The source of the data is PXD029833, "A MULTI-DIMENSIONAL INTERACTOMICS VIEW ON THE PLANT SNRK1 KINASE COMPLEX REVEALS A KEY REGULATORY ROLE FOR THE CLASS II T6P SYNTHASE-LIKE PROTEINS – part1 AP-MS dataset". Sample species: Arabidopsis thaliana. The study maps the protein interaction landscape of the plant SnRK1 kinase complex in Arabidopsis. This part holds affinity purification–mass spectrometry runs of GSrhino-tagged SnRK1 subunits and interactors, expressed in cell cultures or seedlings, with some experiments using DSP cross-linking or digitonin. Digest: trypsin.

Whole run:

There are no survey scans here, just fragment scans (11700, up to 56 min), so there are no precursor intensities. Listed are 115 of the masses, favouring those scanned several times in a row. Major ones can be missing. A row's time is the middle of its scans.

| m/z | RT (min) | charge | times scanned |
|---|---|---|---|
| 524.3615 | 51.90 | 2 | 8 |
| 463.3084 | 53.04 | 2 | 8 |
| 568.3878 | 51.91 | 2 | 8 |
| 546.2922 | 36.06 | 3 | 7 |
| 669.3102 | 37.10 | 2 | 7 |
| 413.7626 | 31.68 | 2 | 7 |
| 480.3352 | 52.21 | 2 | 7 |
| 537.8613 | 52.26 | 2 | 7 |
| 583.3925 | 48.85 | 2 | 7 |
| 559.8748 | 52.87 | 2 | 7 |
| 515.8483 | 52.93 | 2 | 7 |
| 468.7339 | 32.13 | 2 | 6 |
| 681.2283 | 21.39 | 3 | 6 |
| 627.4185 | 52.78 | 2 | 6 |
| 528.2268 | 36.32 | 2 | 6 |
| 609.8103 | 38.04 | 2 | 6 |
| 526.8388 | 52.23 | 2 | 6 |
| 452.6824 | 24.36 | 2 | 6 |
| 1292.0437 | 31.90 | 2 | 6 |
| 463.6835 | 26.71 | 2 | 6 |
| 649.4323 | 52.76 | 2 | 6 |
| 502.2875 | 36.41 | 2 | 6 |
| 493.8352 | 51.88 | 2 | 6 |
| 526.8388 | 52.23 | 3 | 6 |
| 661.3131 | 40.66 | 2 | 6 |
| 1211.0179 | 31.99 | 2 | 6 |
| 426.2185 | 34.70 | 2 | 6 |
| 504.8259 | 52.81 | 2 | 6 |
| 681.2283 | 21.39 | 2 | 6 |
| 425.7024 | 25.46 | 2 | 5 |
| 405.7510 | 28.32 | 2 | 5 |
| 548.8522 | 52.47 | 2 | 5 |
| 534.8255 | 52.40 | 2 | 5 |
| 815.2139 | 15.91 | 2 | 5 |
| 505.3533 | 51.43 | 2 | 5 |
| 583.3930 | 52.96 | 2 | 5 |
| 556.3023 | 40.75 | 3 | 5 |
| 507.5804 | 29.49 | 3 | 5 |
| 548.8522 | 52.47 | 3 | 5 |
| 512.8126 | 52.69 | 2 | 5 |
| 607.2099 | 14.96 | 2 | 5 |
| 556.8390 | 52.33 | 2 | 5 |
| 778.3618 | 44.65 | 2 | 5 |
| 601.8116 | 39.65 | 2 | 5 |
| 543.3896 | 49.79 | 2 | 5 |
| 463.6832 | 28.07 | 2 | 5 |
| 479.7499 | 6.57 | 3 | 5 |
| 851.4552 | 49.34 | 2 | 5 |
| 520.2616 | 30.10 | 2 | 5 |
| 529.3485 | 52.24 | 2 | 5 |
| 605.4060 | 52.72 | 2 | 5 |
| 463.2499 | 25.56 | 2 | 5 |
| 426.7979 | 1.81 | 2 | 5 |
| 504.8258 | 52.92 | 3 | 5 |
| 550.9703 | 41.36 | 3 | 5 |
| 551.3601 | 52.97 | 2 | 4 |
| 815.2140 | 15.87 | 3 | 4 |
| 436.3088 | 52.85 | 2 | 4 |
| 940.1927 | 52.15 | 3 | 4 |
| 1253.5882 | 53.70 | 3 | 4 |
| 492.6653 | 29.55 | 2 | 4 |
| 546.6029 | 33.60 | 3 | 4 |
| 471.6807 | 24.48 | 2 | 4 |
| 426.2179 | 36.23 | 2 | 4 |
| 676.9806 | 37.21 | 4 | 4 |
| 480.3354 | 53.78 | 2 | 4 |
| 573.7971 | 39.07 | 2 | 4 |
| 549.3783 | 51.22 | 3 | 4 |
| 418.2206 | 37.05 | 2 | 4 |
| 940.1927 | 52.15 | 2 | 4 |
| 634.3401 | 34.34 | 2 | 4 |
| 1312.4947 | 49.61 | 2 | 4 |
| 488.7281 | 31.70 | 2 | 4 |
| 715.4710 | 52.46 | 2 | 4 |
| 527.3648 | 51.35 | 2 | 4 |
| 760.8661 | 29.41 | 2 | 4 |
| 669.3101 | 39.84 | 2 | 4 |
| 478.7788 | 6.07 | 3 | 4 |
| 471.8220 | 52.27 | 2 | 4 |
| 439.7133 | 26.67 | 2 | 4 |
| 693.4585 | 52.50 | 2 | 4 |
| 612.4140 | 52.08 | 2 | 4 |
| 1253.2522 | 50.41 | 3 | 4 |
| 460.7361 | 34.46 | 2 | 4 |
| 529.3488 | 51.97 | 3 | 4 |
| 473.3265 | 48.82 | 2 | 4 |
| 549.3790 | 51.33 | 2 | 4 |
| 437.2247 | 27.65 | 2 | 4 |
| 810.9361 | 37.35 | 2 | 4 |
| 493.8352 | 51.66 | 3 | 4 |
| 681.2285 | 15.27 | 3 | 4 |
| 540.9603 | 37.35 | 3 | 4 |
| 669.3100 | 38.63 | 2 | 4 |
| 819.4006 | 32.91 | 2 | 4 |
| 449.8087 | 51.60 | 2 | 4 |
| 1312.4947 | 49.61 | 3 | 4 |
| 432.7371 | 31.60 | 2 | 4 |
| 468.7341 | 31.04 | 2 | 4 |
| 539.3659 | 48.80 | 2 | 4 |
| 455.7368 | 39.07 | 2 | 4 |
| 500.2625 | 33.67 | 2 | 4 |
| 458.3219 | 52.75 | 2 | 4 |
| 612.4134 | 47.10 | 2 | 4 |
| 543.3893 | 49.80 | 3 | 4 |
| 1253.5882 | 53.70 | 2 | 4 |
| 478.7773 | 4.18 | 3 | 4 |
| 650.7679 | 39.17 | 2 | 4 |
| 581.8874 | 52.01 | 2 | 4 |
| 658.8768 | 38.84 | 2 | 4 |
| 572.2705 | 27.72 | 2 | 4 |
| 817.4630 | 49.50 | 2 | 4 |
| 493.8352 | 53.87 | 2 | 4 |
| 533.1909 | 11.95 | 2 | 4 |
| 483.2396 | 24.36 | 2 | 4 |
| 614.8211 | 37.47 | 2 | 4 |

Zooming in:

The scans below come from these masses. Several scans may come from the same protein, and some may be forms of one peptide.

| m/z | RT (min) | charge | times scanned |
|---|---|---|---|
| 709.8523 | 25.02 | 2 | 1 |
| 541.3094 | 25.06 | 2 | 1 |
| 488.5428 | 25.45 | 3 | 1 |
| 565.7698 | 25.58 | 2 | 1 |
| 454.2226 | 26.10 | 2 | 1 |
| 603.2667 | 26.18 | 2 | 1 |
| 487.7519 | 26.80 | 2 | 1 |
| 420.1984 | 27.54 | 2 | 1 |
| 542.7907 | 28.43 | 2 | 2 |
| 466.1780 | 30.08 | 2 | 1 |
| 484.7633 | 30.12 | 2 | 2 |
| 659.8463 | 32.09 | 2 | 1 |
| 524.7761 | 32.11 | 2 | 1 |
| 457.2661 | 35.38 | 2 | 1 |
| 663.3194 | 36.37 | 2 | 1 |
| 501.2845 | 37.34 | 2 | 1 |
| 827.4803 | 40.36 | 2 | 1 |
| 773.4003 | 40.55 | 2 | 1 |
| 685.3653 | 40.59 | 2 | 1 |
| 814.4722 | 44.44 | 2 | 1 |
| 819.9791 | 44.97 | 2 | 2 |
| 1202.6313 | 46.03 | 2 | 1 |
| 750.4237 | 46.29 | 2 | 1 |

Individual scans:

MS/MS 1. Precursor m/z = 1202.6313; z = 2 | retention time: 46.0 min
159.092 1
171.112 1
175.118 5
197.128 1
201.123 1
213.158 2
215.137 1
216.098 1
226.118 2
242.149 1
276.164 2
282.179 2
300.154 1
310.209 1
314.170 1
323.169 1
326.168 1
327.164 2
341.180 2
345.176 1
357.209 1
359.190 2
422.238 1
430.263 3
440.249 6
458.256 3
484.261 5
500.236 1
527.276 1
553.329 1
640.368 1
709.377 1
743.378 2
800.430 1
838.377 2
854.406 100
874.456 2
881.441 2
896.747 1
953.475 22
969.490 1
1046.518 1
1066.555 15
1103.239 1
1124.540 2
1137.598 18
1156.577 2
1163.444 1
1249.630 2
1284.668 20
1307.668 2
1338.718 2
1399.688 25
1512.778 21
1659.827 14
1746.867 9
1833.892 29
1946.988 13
Peak annotations: y1+ (175.118), b2-H2O+ (197.128), IS internal (201.123), VI internal (213.158), b2+ (215.137), y2+ (276.164), LVP internal (310.209), b4-H2O+ (341.180), TGSV internal (345.176), GSVI internal (357.209), b4+ (359.190), a5+ (430.263), b5-H2O+ (440.249), b5+ (458.256), y4+ (484.261), b6-H2O+ (553.329), b7-H2O+ (640.368), y8+ (854.406), b9-H2O+ (874.456), y9+ (953.475), y10+ (1066.555), y11+ (1137.598), b12-H2O+ (1249.630), y12+ (1284.668), y13+ (1399.688), y14+ (1512.778), y15+ (1659.827), y16+ (1746.867), y17+ (1833.892), y18+ (1946.988)
Rank 1: LTGSVISSFLDFALVPGSEAHTR
Est. probability: 0.99
Not ruled out: none
Source protein: 26S proteasome non-ATPase regulatory subunit 3 homolog B (RPN3B, Q9LQR8)

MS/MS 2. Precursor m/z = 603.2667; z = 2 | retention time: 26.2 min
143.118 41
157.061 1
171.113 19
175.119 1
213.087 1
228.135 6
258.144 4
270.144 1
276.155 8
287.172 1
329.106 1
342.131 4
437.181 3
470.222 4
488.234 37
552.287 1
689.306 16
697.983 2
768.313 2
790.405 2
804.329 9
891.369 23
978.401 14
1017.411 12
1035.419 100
Peak annotations: a2+ (143.118), b2+ (171.113), PD internal (213.087), b3+ (228.135), y2-H2O+ (258.144), y2+ (276.155), PDE internal (342.131), y8-H2O++ (437.181), y4-H2O+ (470.222), y4+ (488.234), y6+ (689.306), y7+ (804.329), y8+ (891.369), y9+ (978.401), y10-H2O+ (1017.411), y10+ (1035.419)
Rank 1: AVGSSDSNPDEK
Est. probability: 0.99
Not ruled out: none
Source protein: Xylulose 5-phosphate/phosphate translocator, chloroplastic (XPT, Q9LF61)

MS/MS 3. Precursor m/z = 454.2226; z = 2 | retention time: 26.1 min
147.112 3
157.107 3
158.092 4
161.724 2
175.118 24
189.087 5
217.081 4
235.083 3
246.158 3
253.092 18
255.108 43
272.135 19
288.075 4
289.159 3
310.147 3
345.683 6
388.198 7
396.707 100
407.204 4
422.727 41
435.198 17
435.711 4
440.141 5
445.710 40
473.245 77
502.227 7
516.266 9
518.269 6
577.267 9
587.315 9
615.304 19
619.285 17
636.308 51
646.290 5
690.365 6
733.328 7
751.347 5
Peak annotations: y1-H2O+ (157.107), y1-NH3+ (158.092), y1+ (175.118), b2-NH3+ (255.108), b2+ (272.135), y2+ (289.159), b5++ (310.147), y6-NH3++ (388.198), y6++ (396.707), a3+ (407.204), b3+ (435.198), precursor-NH3++ (445.710), y4+ (473.245), b5+ (619.285), y5+ (636.308), b6+ (733.328)
Rank 1: DRYPSNR
Est. probability: 0.65
Not ruled out: none
Source protein: Peptidyl-prolyl cis-trans isomerase CYP63 (CYP63, Q9LY75), if the peptide is right

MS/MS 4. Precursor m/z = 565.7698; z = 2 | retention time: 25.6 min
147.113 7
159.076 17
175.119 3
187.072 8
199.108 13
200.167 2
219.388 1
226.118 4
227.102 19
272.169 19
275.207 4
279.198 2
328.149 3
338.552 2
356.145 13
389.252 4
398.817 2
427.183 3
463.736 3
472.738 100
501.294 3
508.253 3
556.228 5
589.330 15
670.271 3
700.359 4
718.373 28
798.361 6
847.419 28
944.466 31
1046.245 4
Peak annotations: y1+ (147.113), a2+ (159.076), b2+ (187.072), PE-CO internal (199.108), PE internal (227.102), y2+ (275.207), PEE internal (356.145), y3+ (389.252), APEE internal (427.183), y8-H2O++ (463.736), y8++ (472.738), y9++ (508.253), PEEAE internal (556.228), y5+ (589.330), PEEAEN internal (670.271), y6-H2O+ (700.359), y6+ (718.373), y7+ (847.419), y8+ (944.466)
Rank 1: DAPEEAENKK
Est. probability: 0.99
Not ruled out: none
Source protein: SWI/SNF complex subunit SWI3D (SWI3D, Q8VY05)

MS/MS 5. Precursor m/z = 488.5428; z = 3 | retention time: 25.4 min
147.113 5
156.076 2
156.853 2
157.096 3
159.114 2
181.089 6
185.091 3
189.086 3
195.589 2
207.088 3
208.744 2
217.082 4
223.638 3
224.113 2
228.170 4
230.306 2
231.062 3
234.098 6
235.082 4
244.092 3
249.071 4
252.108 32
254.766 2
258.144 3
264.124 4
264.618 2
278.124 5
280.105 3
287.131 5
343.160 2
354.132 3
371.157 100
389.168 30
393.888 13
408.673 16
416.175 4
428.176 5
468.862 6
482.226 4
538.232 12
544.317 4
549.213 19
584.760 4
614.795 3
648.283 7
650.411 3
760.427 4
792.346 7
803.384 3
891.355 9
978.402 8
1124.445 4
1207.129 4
Peak annotations: PS-CO internal (157.096), PS internal (185.091), a2+ (224.113), VK internal (228.170), y2-H2O+ (231.062), b2-H2O+ (234.098), b2-NH3+ (235.082), NE internal (244.092), y2+ (249.071), b2+ (252.108), b5-H2O++ (278.124), b5++ (287.131), NEV internal (343.160), b3-H2O+ (371.157), b3+ (389.168), b7++ (408.673), KGDD internal (416.175), PSNE internal (428.176), y10++ (538.232), y5+ (549.213), y6+ (648.283), y8+ (891.355), y9+ (978.402)
Rank 1: HNHPSNEVKGDDD
Est. probability: 0.99
Not ruled out: none
Source protein: DNA ligase 1 (LIG1, Q42572)

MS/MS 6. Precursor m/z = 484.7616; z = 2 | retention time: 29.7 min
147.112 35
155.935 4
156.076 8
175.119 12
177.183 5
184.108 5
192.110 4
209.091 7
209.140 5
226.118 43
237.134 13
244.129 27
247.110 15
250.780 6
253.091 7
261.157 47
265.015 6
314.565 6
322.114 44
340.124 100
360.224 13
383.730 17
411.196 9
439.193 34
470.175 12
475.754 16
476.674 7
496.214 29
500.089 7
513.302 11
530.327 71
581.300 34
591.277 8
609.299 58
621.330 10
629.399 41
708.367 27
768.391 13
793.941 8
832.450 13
Peak annotations: y1+ (147.112), HV-CO internal (209.140), HV internal (237.134), y2-NH3+ (244.129), DH internal (253.091), y2+ (261.157), b3-H2O+ (322.114), b3+ (340.124), y3+ (360.224), y7++ (383.730), a4+ (411.196), b4+ (439.193), precursor-H2O++ (475.754), b5+ (496.214), y5-NH3+ (513.302), y5+ (530.327), a6+ (581.300), b6+ (609.299), y6+ (629.399), b7+ (708.367)
Rank 1: SDHVGLVNK
Est. probability: 0.99
Not ruled out: none
Source protein: Protein TIME FOR COFFEE (TIC, Q94KE2)

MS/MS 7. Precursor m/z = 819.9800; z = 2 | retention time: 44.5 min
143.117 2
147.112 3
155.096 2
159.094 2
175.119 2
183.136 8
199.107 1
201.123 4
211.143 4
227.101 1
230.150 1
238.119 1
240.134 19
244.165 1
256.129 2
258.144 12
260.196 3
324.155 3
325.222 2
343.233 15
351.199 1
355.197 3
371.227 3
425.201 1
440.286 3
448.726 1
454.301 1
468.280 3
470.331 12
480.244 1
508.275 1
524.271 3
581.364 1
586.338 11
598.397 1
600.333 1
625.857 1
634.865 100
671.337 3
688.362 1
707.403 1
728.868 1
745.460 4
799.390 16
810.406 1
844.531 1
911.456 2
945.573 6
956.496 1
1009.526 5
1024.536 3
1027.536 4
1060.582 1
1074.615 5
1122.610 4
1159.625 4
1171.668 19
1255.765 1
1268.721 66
Peak annotations: y1+ (147.112), PE-CO internal (199.107), b2+ (201.123), LP internal (211.143), PE internal (227.101), a3+ (230.150), b3-H2O+ (240.134), b3+ (258.144), y2+ (260.196), PPE internal (324.155), a4+ (343.233), SGLP internal (355.197), b4+ (371.227), PPET internal (425.201), a5+ (440.286), b5+ (468.280), y4+ (470.331), PPETV internal (524.271), y5-NH3+ (581.364), y10++ (586.338), y11-H2O++ (625.857), y11++ (634.865), PPETVF internal (671.337), y6+ (745.460), y7+ (844.531), y8+ (945.573), y9+ (1074.615), y10+ (1171.668), y11+ (1268.721)
Rank 1: LSGLPPETVFQPLLK
Est. probability: 0.99
Not ruled out: none
Source protein: ARM repeat superfamily protein (At5g36230, A0A1P8BB34)
Likely also present: GPTLLEALDQINEPK (2+, m/z 819.44): y2+ (244.165), b3+ (256.129), y5+ (600.333), y8+ (956.496), y9+ (1027.536)

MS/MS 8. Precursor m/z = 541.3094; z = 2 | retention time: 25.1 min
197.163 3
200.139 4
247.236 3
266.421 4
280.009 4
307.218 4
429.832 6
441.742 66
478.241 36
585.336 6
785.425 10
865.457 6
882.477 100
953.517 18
Peak annotations: b2+ (200.139), y8++ (441.742), y7+ (785.425), y8-NH3+ (865.457), y8+ (882.477), y9+ (953.517)
Rank 1: KAPAERPNAK
Est. probability: 0.90
Not ruled out: none
Source protein: non-specific serine/threonine protein kinase (Q9MAI7)

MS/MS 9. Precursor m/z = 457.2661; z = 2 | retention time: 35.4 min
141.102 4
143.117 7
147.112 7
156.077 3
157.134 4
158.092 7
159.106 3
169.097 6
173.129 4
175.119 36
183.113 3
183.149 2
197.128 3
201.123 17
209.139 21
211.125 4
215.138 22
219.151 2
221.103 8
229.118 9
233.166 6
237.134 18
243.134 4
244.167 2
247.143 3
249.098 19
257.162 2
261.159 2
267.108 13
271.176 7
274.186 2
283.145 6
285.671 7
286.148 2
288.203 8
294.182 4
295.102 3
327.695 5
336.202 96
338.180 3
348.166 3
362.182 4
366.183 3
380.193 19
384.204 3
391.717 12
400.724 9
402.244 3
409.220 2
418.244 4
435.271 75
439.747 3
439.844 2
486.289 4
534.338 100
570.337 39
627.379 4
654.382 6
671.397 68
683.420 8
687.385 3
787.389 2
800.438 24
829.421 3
Peak annotations: y1-NH3+ (158.092), y1+ (175.119), HV-CO internal (209.139), a2+ (215.138), VF-CO internal (219.151), FI-CO internal (233.166), HV internal (237.134), b2+ (243.134), VF internal (247.143), EH-H2O internal (249.098), FI internal (261.159), EH internal (267.108), y2-NH3+ (271.176), y2+ (288.203), y5++ (336.202), b3-H2O+ (362.182), b3+ (380.193), HVF internal (384.204), y6-H2O++ (391.717), y6++ (400.724), y3-NH3+ (418.244), y3+ (435.271), y4+ (534.338), y5+ (671.397), y6+ (800.438)
Rank 1: LEHVFIR
Est. probability: 0.99
Not ruled out: none
Source protein: Small nuclear ribonucleoprotein SmD3a (SMD3A, Q9S7E6) (or a close relative)

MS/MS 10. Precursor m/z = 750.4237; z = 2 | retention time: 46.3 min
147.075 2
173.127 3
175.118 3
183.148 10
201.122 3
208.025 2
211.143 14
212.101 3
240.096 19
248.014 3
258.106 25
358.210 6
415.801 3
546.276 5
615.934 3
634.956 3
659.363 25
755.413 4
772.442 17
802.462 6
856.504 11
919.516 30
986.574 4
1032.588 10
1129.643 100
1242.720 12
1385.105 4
Peak annotations: y1+ (175.118), LP-CO internal (183.148), LP internal (211.143), b2-H2O+ (240.096), b2+ (258.106), PLF internal (358.210), y4+ (546.276), y5+ (659.363), y6-NH3+ (755.413), y6+ (772.442), y7+ (919.516), y8+ (1032.588), y9+ (1129.643), y10+ (1242.720)
Rank 1: EQLPLFIIANWR
Est. probability: 0.99
Not ruled out: none
Source protein: Acetyl-CoA carboxylase 2 (ACC2, F4I1L3)

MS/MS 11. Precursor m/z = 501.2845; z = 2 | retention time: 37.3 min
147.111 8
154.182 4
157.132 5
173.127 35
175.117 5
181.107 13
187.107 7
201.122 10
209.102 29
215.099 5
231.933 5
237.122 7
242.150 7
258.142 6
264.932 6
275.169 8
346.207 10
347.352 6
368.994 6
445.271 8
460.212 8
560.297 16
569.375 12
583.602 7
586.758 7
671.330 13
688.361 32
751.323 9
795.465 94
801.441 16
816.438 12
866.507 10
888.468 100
Peak annotations: y1+ (147.111), a2+ (173.127), DV-CO internal (187.107), b2+ (201.122), DV internal (215.099), LQ internal (242.150), y2-NH3+ (258.142), y2+ (275.169), y3+ (346.207), y4+ (445.271), y5+ (560.297), y6-NH3+ (671.330), y6+ (688.361), y7+ (801.441), y8+ (888.468)
Rank 1: ISLQDVAQK
Est. probability: 0.99
Not ruled out: none
Source protein: 26S proteasome non-ATPase regulatory subunit 3 homolog B (RPN3B, Q9LQR8)

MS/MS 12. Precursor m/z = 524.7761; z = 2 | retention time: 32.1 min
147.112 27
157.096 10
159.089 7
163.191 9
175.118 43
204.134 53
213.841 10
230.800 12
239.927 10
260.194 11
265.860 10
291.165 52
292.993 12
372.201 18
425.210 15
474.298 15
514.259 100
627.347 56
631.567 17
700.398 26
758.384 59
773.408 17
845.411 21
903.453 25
Peak annotations: y1+ (147.112), y2+ (204.134), y3+ (291.165), b4+ (514.259), b5+ (627.347), b6+ (758.384), b7+ (845.411)
Rank 1: LREDIMSGK
Est. probability: 0.99
Not ruled out: none
Source protein: Cell division protein FtsY homolog, chloroplastic (CPFTSY, O80842)

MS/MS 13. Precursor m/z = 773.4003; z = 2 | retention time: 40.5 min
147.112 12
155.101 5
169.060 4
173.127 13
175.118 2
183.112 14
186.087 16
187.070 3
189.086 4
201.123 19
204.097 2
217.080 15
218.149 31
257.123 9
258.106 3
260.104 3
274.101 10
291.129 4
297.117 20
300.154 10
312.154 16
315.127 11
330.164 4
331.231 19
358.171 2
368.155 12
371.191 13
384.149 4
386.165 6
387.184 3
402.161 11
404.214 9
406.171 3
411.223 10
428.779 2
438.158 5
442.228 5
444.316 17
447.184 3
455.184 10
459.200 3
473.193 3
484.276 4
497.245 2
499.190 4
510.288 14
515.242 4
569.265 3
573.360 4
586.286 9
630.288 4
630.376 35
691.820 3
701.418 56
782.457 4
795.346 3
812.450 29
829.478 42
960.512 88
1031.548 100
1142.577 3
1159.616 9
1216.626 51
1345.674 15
Peak annotations: y1+ (147.112), EG-H2O internal (169.060), a2+ (173.127), b2-H2O+ (183.112), GQ internal (186.087), EG internal (187.070), SE-CO internal (189.086), b2+ (201.123), SE internal (217.080), y2+ (218.149), GQA internal (257.123), AGE internal (258.106), MQ internal (260.104), SEG internal (274.101), EGQ-H2O internal (297.117), GEL internal (300.154), b3-H2O+ (312.154), EGQ internal (315.127), b3+ (330.164), y3+ (331.231), AGEL internal (371.191), EGQA internal (386.165), b4+ (387.184), SEGQ internal (402.161), y4+ (444.316), QAMQ internal (459.200), b5+ (515.242), y5+ (573.360), b6+ (586.286), y6+ (630.376), y7+ (701.418), y8-NH3+ (812.450), y8+ (829.478), y9+ (960.512), y10+ (1031.548), y11-NH3+ (1142.577), y11+ (1159.616), y12+ (1216.626), y13+ (1345.674)
Rank 1: LSEGQAMQAGELIAK
Est. probability: 0.99
Not ruled out: none
Source protein: Acetyl-CoA carboxylase 2 (ACC2, F4I1L3)

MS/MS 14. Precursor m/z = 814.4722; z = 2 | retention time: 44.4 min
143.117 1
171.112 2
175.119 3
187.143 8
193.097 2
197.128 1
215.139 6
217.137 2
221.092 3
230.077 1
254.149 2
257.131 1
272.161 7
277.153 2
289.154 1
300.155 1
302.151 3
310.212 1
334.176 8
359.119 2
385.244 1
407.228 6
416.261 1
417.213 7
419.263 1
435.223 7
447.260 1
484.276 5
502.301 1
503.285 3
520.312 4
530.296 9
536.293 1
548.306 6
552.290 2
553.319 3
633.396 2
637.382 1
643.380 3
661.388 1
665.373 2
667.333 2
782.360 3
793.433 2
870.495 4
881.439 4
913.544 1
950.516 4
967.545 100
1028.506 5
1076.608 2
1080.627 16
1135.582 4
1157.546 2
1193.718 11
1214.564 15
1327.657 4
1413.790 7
Peak annotations: LG-CO internal (143.117), LG internal (171.112), y1+ (175.119), a2+ (187.143), GY-CO internal (193.097), b2-H2O+ (197.128), b2+ (215.139), GY internal (221.092), b3-H2O+ (254.149), b3+ (272.161), YL internal (277.153), PGF internal (302.151), LGY internal (334.176), a4+ (407.228), y3+ (416.261), b4-H2O+ (417.213), b4+ (435.223), LGYL internal (447.260), y8++ (484.276), a5+ (520.312), b5-H2O+ (530.296), y4-NH3+ (536.293), b5+ (548.306), PGFLH internal (552.290), y4+ (553.319), a6+ (633.396), b6-H2O+ (643.380), b6+ (661.388), PGFLHL internal (665.373), y7+ (870.495), y8-NH3+ (950.516), y8+ (967.545), y9+ (1080.627), y10+ (1193.718), y12+ (1413.790)
Rank 1: TLGYLIPGFLHLQR
Est. probability: 0.99
Not ruled out: none
Source protein: DEAD-box ATP-dependent RNA helicase 14 (RH14, Q8H136)

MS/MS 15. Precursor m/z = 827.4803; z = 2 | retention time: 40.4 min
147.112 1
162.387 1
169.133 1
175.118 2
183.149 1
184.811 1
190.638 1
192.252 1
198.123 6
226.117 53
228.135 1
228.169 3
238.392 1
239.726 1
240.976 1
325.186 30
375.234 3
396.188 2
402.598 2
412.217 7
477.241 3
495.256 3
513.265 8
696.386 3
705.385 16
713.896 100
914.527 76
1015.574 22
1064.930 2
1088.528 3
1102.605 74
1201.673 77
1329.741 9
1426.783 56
Peak annotations: y1+ (175.118), PQ-CO internal (198.123), PQ internal (226.117), QV internal (228.135), b2+ (228.169), VPQ internal (325.186), PQVS internal (412.217), PQVST internal (513.265), y13-NH3++ (705.385), y13++ (713.896), y8+ (914.527), y9+ (1015.574), y10+ (1102.605), y11+ (1201.673), y12+ (1329.741), y13+ (1426.783)
Rank 1: KVPQVSTPTLVE[Methyl]VSR
Est. probability: 0.45
Not ruled out: KVPQVSTPTLVEVSR[Methyl] 0.30
The fragments leave the site open.
Source protein: Albumin (ALB, P02768, Homo sapiens), a common contaminant, if the peptide is right

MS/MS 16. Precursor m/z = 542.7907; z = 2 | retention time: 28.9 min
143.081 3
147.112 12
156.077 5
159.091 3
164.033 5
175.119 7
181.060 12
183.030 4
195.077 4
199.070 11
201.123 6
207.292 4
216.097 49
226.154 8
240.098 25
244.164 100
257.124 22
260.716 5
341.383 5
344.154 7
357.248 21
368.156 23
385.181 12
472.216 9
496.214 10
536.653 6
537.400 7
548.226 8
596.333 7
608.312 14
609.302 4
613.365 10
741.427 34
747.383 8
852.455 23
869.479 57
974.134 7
Peak annotations: y1+ (147.112), b2-NH3+ (199.070), b2+ (216.097), y2-H2O+ (226.154), y2+ (244.164), QQ internal (257.124), b3+ (344.154), y3+ (357.248), QQQ internal (385.181), b4+ (472.216), y5-NH3+ (596.333), y5+ (613.365), y6+ (741.427), y7-NH3+ (852.455), y7+ (869.479)
Rank 1: SQQQQQLPK
Est. probability: 0.99
Not ruled out: none
Source protein: Protein TIME FOR COFFEE (TIC, Q94KE2)

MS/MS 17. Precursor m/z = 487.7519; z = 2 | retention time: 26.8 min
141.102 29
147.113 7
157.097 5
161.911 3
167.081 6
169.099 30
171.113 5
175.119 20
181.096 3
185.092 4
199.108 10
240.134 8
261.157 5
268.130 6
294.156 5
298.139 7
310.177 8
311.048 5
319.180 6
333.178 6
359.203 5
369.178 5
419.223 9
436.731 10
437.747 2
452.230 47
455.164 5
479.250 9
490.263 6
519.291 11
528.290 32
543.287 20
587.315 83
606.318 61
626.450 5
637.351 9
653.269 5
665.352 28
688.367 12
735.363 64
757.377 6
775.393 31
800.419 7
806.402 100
Peak annotations: a2+ (141.102), b2+ (169.099), y1+ (175.119), b3+ (240.134), PAE internal (298.139), b4+ (369.178), y9++ (452.230), y5+ (519.291), y6+ (606.318), y7+ (735.363), y8+ (806.402)
Rank 1: APAESSGTVR
Est. probability: 0.90
Not ruled out: none
Source protein: non-specific serine/threonine protein kinase (Q9MAI7)
Likely also present: TPSTPAAGGSK (2+, m/z 487.25): y1+ (147.113), b2+ (199.108), y5+ (419.223), y6+ (490.263), y7+ (587.315), y8+ (688.367), y9+ (775.393)

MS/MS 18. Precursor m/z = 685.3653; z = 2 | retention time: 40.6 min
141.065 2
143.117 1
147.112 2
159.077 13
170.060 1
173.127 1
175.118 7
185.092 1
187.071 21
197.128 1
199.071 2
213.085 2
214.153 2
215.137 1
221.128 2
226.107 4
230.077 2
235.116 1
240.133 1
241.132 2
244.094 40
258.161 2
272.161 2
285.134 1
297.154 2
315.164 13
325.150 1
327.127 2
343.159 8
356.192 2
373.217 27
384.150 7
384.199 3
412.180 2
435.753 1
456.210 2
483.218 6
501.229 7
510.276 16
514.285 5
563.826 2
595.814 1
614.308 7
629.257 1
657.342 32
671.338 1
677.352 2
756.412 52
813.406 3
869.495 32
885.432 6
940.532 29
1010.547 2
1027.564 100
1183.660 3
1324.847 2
Peak annotations: a2+ (159.077), y1+ (175.118), b2+ (187.071), HP internal (235.116), b3+ (244.094), SAI internal (272.161), FH internal (285.134), a4+ (315.164), b4-H2O+ (325.150), b4+ (343.159), y3-NH3+ (356.192), y3+ (373.217), VFH internal (384.199), b5-H2O+ (412.180), b6-H2O+ (483.218), b6+ (501.229), y4+ (510.276), y9++ (514.285), b7+ (614.308), y5+ (657.342), y6+ (756.412), y7+ (869.495), y8+ (940.532), y9-NH3+ (1010.547), y9+ (1027.564), y11+ (1183.660)
Rank 1: DAGVSAIVFHPTR
Est. probability: 0.99
Not ruled out: none
Source protein: WD repeat-containing protein 75 second beta-propeller domain-containing protein (AXX17_At2g14240, A0A178VYC6)

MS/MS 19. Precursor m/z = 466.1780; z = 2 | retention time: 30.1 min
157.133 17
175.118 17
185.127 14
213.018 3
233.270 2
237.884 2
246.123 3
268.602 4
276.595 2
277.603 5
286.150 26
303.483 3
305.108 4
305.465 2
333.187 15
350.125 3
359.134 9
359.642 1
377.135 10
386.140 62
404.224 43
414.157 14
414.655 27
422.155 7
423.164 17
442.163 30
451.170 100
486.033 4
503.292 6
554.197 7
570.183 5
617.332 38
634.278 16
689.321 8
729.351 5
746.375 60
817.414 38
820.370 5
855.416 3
Peak annotations: no assignments
Rank 1: not identified
Some peaks fit a peptide that may have been co-isolated: LAENVAGTR (2+, m/z 465.75): y1+ (175.118), b2+ (185.127), y3+ (333.187), y4+ (404.224), y5+ (503.292), y6+ (617.332), y7+ (746.375), y8+ (817.414)

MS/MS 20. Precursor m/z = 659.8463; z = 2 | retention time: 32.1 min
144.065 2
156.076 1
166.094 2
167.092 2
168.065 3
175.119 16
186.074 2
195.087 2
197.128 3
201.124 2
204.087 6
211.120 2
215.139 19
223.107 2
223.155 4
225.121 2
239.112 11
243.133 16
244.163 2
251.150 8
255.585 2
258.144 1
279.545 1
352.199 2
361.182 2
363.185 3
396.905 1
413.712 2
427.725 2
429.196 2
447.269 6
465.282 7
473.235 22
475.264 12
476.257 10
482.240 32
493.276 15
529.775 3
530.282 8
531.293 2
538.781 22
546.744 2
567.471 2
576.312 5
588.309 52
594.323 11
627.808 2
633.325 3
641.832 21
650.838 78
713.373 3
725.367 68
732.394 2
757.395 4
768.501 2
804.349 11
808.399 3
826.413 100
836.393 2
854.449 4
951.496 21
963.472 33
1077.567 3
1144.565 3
Peak annotations: HG-CO internal (167.092), y1+ (175.119), HG internal (195.087), HT-CO internal (211.120), a2+ (215.139), LH-CO internal (223.155), b2-H2O+ (225.121), HT internal (239.112), b2+ (243.133), LH internal (251.150), LHT internal (352.199), y3+ (361.182), y7++ (363.185), y8++ (413.712), a4+ (465.282), y9-H2O++ (473.235), b4-H2O+ (475.264), y9++ (482.240), b4+ (493.276), y10-H2O++ (529.775), y10++ (538.781), b5-H2O+ (576.312), y6+ (588.309), b5+ (594.323), precursor-H2O++ (650.838), b6-H2O+ (713.373), y7+ (725.367), y8-H2O+ (808.399), y8+ (826.413), y9+ (963.472), b11+ (1144.565)
Rank 1: ELLHTHGGLGER
Est. probability: 0.99
Not ruled out: none
Source protein: a variant or close relative of Methylthioribose-1-phosphate isomerase (At2g05830, Q9ZUG4)

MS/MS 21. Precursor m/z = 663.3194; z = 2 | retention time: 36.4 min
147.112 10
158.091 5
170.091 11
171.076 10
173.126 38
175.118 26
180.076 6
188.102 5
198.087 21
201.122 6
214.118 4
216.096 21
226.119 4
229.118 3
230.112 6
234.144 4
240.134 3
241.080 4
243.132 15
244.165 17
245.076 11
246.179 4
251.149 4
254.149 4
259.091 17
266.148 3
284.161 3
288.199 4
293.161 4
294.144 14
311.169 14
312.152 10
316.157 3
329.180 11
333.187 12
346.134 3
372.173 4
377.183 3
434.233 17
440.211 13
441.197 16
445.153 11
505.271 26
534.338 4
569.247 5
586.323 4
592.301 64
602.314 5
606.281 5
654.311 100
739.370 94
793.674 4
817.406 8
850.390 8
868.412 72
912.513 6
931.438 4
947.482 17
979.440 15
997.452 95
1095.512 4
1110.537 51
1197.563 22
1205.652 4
Peak annotations: y1-NH3+ (158.091), SI-CO internal (173.126), y1+ (175.118), a2+ (188.102), b2-H2O+ (198.087), SI internal (201.122), b2+ (216.096), ATG internal (230.112), EE-H2O internal (241.080), IE internal (243.132), EE internal (259.091), b3-H2O+ (311.169), b3-NH3+ (312.152), y3-NH3+ (316.157), b3+ (329.180), y3+ (333.187), IEE internal (372.173), y4+ (434.233), b4-H2O+ (440.211), b4-NH3+ (441.197), y5+ (505.271), y6+ (592.301), precursor-H2O++ (654.311), y7+ (739.370), y8+ (868.412), y9-H2O+ (979.440), y9+ (997.452), y10+ (1110.537), y11+ (1197.563)
Rank 1: QSIEEFSATGTR
Est. probability: 0.99
Not ruled out: none
Source protein: Leucine--tRNA ligase, cytoplasmic (At1g09620, F4I116)

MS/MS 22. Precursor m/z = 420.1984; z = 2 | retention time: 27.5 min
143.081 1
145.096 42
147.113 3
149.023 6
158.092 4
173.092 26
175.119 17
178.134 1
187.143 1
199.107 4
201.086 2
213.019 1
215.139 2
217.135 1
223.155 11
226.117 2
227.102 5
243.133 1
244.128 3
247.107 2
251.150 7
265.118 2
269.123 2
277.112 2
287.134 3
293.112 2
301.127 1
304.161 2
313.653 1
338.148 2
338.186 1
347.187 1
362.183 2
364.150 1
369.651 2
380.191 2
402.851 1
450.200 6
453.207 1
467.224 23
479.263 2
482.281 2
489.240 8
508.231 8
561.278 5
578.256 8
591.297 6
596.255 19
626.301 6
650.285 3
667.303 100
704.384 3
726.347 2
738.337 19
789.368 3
Peak annotations: AA internal (143.081), a2+ (145.096), y1-NH3+ (158.092), b2+ (173.092), y1+ (175.119), AE internal (201.086), b3-H2O+ (226.117), b3+ (244.128), EY-CO internal (265.118), y2-NH3+ (287.134), EY internal (293.112), y2+ (304.161), AEY internal (364.150), y3-NH3+ (450.200), y3+ (467.224), y4-H2O+ (578.256), y5+ (667.303), y6+ (738.337)
Rank 1: TAAEYER
Est. probability: 0.99
Not ruled out: none
Source protein: Protein RETICULATA-RELATED 4, chloroplastic (RER4, Q94CJ5)

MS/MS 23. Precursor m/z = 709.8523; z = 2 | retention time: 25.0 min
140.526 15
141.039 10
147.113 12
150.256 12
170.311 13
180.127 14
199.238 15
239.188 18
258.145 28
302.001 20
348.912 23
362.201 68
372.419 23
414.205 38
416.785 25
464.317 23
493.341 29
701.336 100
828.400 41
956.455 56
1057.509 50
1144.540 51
Peak annotations: y1+ (147.113), y2-NH3+ (258.145), y3+ (362.201), b3+ (414.205), precursor-NH3++ (701.336), b7+ (828.400), b8+ (956.455), b9+ (1057.509), b10+ (1144.540)
Rank 1: RQEVNSNQTSQK
Est. probability: 0.99
Not ruled out: none
Source protein: non-specific serine/threonine protein kinase (Q9MAI7)

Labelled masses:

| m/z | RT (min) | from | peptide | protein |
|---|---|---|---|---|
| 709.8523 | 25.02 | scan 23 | RQEVNSNQTSQK | non-specific serine/threonine protein kinase (Q9MAI7) |
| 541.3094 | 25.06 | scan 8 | KAPAERPNAK | non-specific serine/threonine protein kinase (Q9MAI7) |
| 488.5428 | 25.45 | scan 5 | HNHPSNEVKGDDD | LIG1 |
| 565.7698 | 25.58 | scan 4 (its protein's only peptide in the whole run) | DAPEEAENKK | SWI3D (rests on one peptide) |
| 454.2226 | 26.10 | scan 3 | DRYPSNR (uncertain) | CYP63, if the peptide is right |
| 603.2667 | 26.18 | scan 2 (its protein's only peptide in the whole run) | AVGSSDSNPDEK | XPT (rests on one peptide) |
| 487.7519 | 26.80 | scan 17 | APAESSGTVR | non-specific serine/threonine protein kinase (Q9MAI7) |
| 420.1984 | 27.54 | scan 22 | TAAEYER | RER4 |
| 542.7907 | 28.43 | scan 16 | SQQQQQLPK | TIC |
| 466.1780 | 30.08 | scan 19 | unassigned | - |
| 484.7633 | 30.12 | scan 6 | SDHVGLVNK | TIC |
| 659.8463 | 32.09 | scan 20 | ELLHTHGGLGER | a variant or close relative of At2g05830 |
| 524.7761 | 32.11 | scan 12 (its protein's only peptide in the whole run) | LREDIMSGK | CPFTSY (rests on one peptide) |
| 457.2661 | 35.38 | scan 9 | LEHVFIR | SMD3A (or a close relative) |
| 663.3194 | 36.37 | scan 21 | QSIEEFSATGTR | At1g09620 |
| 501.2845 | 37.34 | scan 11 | ISLQDVAQK | RPN3B |
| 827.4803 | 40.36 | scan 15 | KVPQVSTPTLVE[Methyl]VSR (only a guess) | ALB of Homo sapiens, a contaminant, if the peptide is right |
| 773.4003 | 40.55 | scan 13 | LSEGQAMQAGELIAK | ACC2 |
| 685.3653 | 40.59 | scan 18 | DAGVSAIVFHPTR | WD repeat-containing protein 75 second beta-propeller domain-containing protein (A0A178VYC6) |
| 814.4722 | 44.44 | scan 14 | TLGYLIPGFLHLQR | RH14 |
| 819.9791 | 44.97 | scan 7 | LSGLPPETVFQPLLK | ARM repeat superfamily protein (A0A1P8BB34) |
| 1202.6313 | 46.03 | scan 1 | LTGSVISSFLDFALVPGSEAHTR | RPN3B |
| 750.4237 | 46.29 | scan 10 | EQLPLFIIANWR | ACC2 |

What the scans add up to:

- Scans 1 and 11: 2 peptides of 26S proteasome non-ATPase regulatory subunit 3 homolog B (RPN3B, Q9LQR8). These scans cover residues 61-83 and 369-377 of its 487 residues.
- Scans 6 and 16: 2 peptides of Protein TIME FOR COFFEE (TIC, Q94KE2). These scans cover residues 573-581 and 1425-1433 of its 1550 residues.
- Scans 8, 17 and 23: 3 peptides of non-specific serine/threonine protein kinase (Q9MAI7). These scans cover residues 260-269, 311-320 and 370-381 of its 690 residues.
- Scans 10 and 13: 2 peptides of Acetyl-CoA carboxylase 2 (ACC2, F4I1L3). These scans cover residues 830-844 and 2051-2062 of its 2355 residues.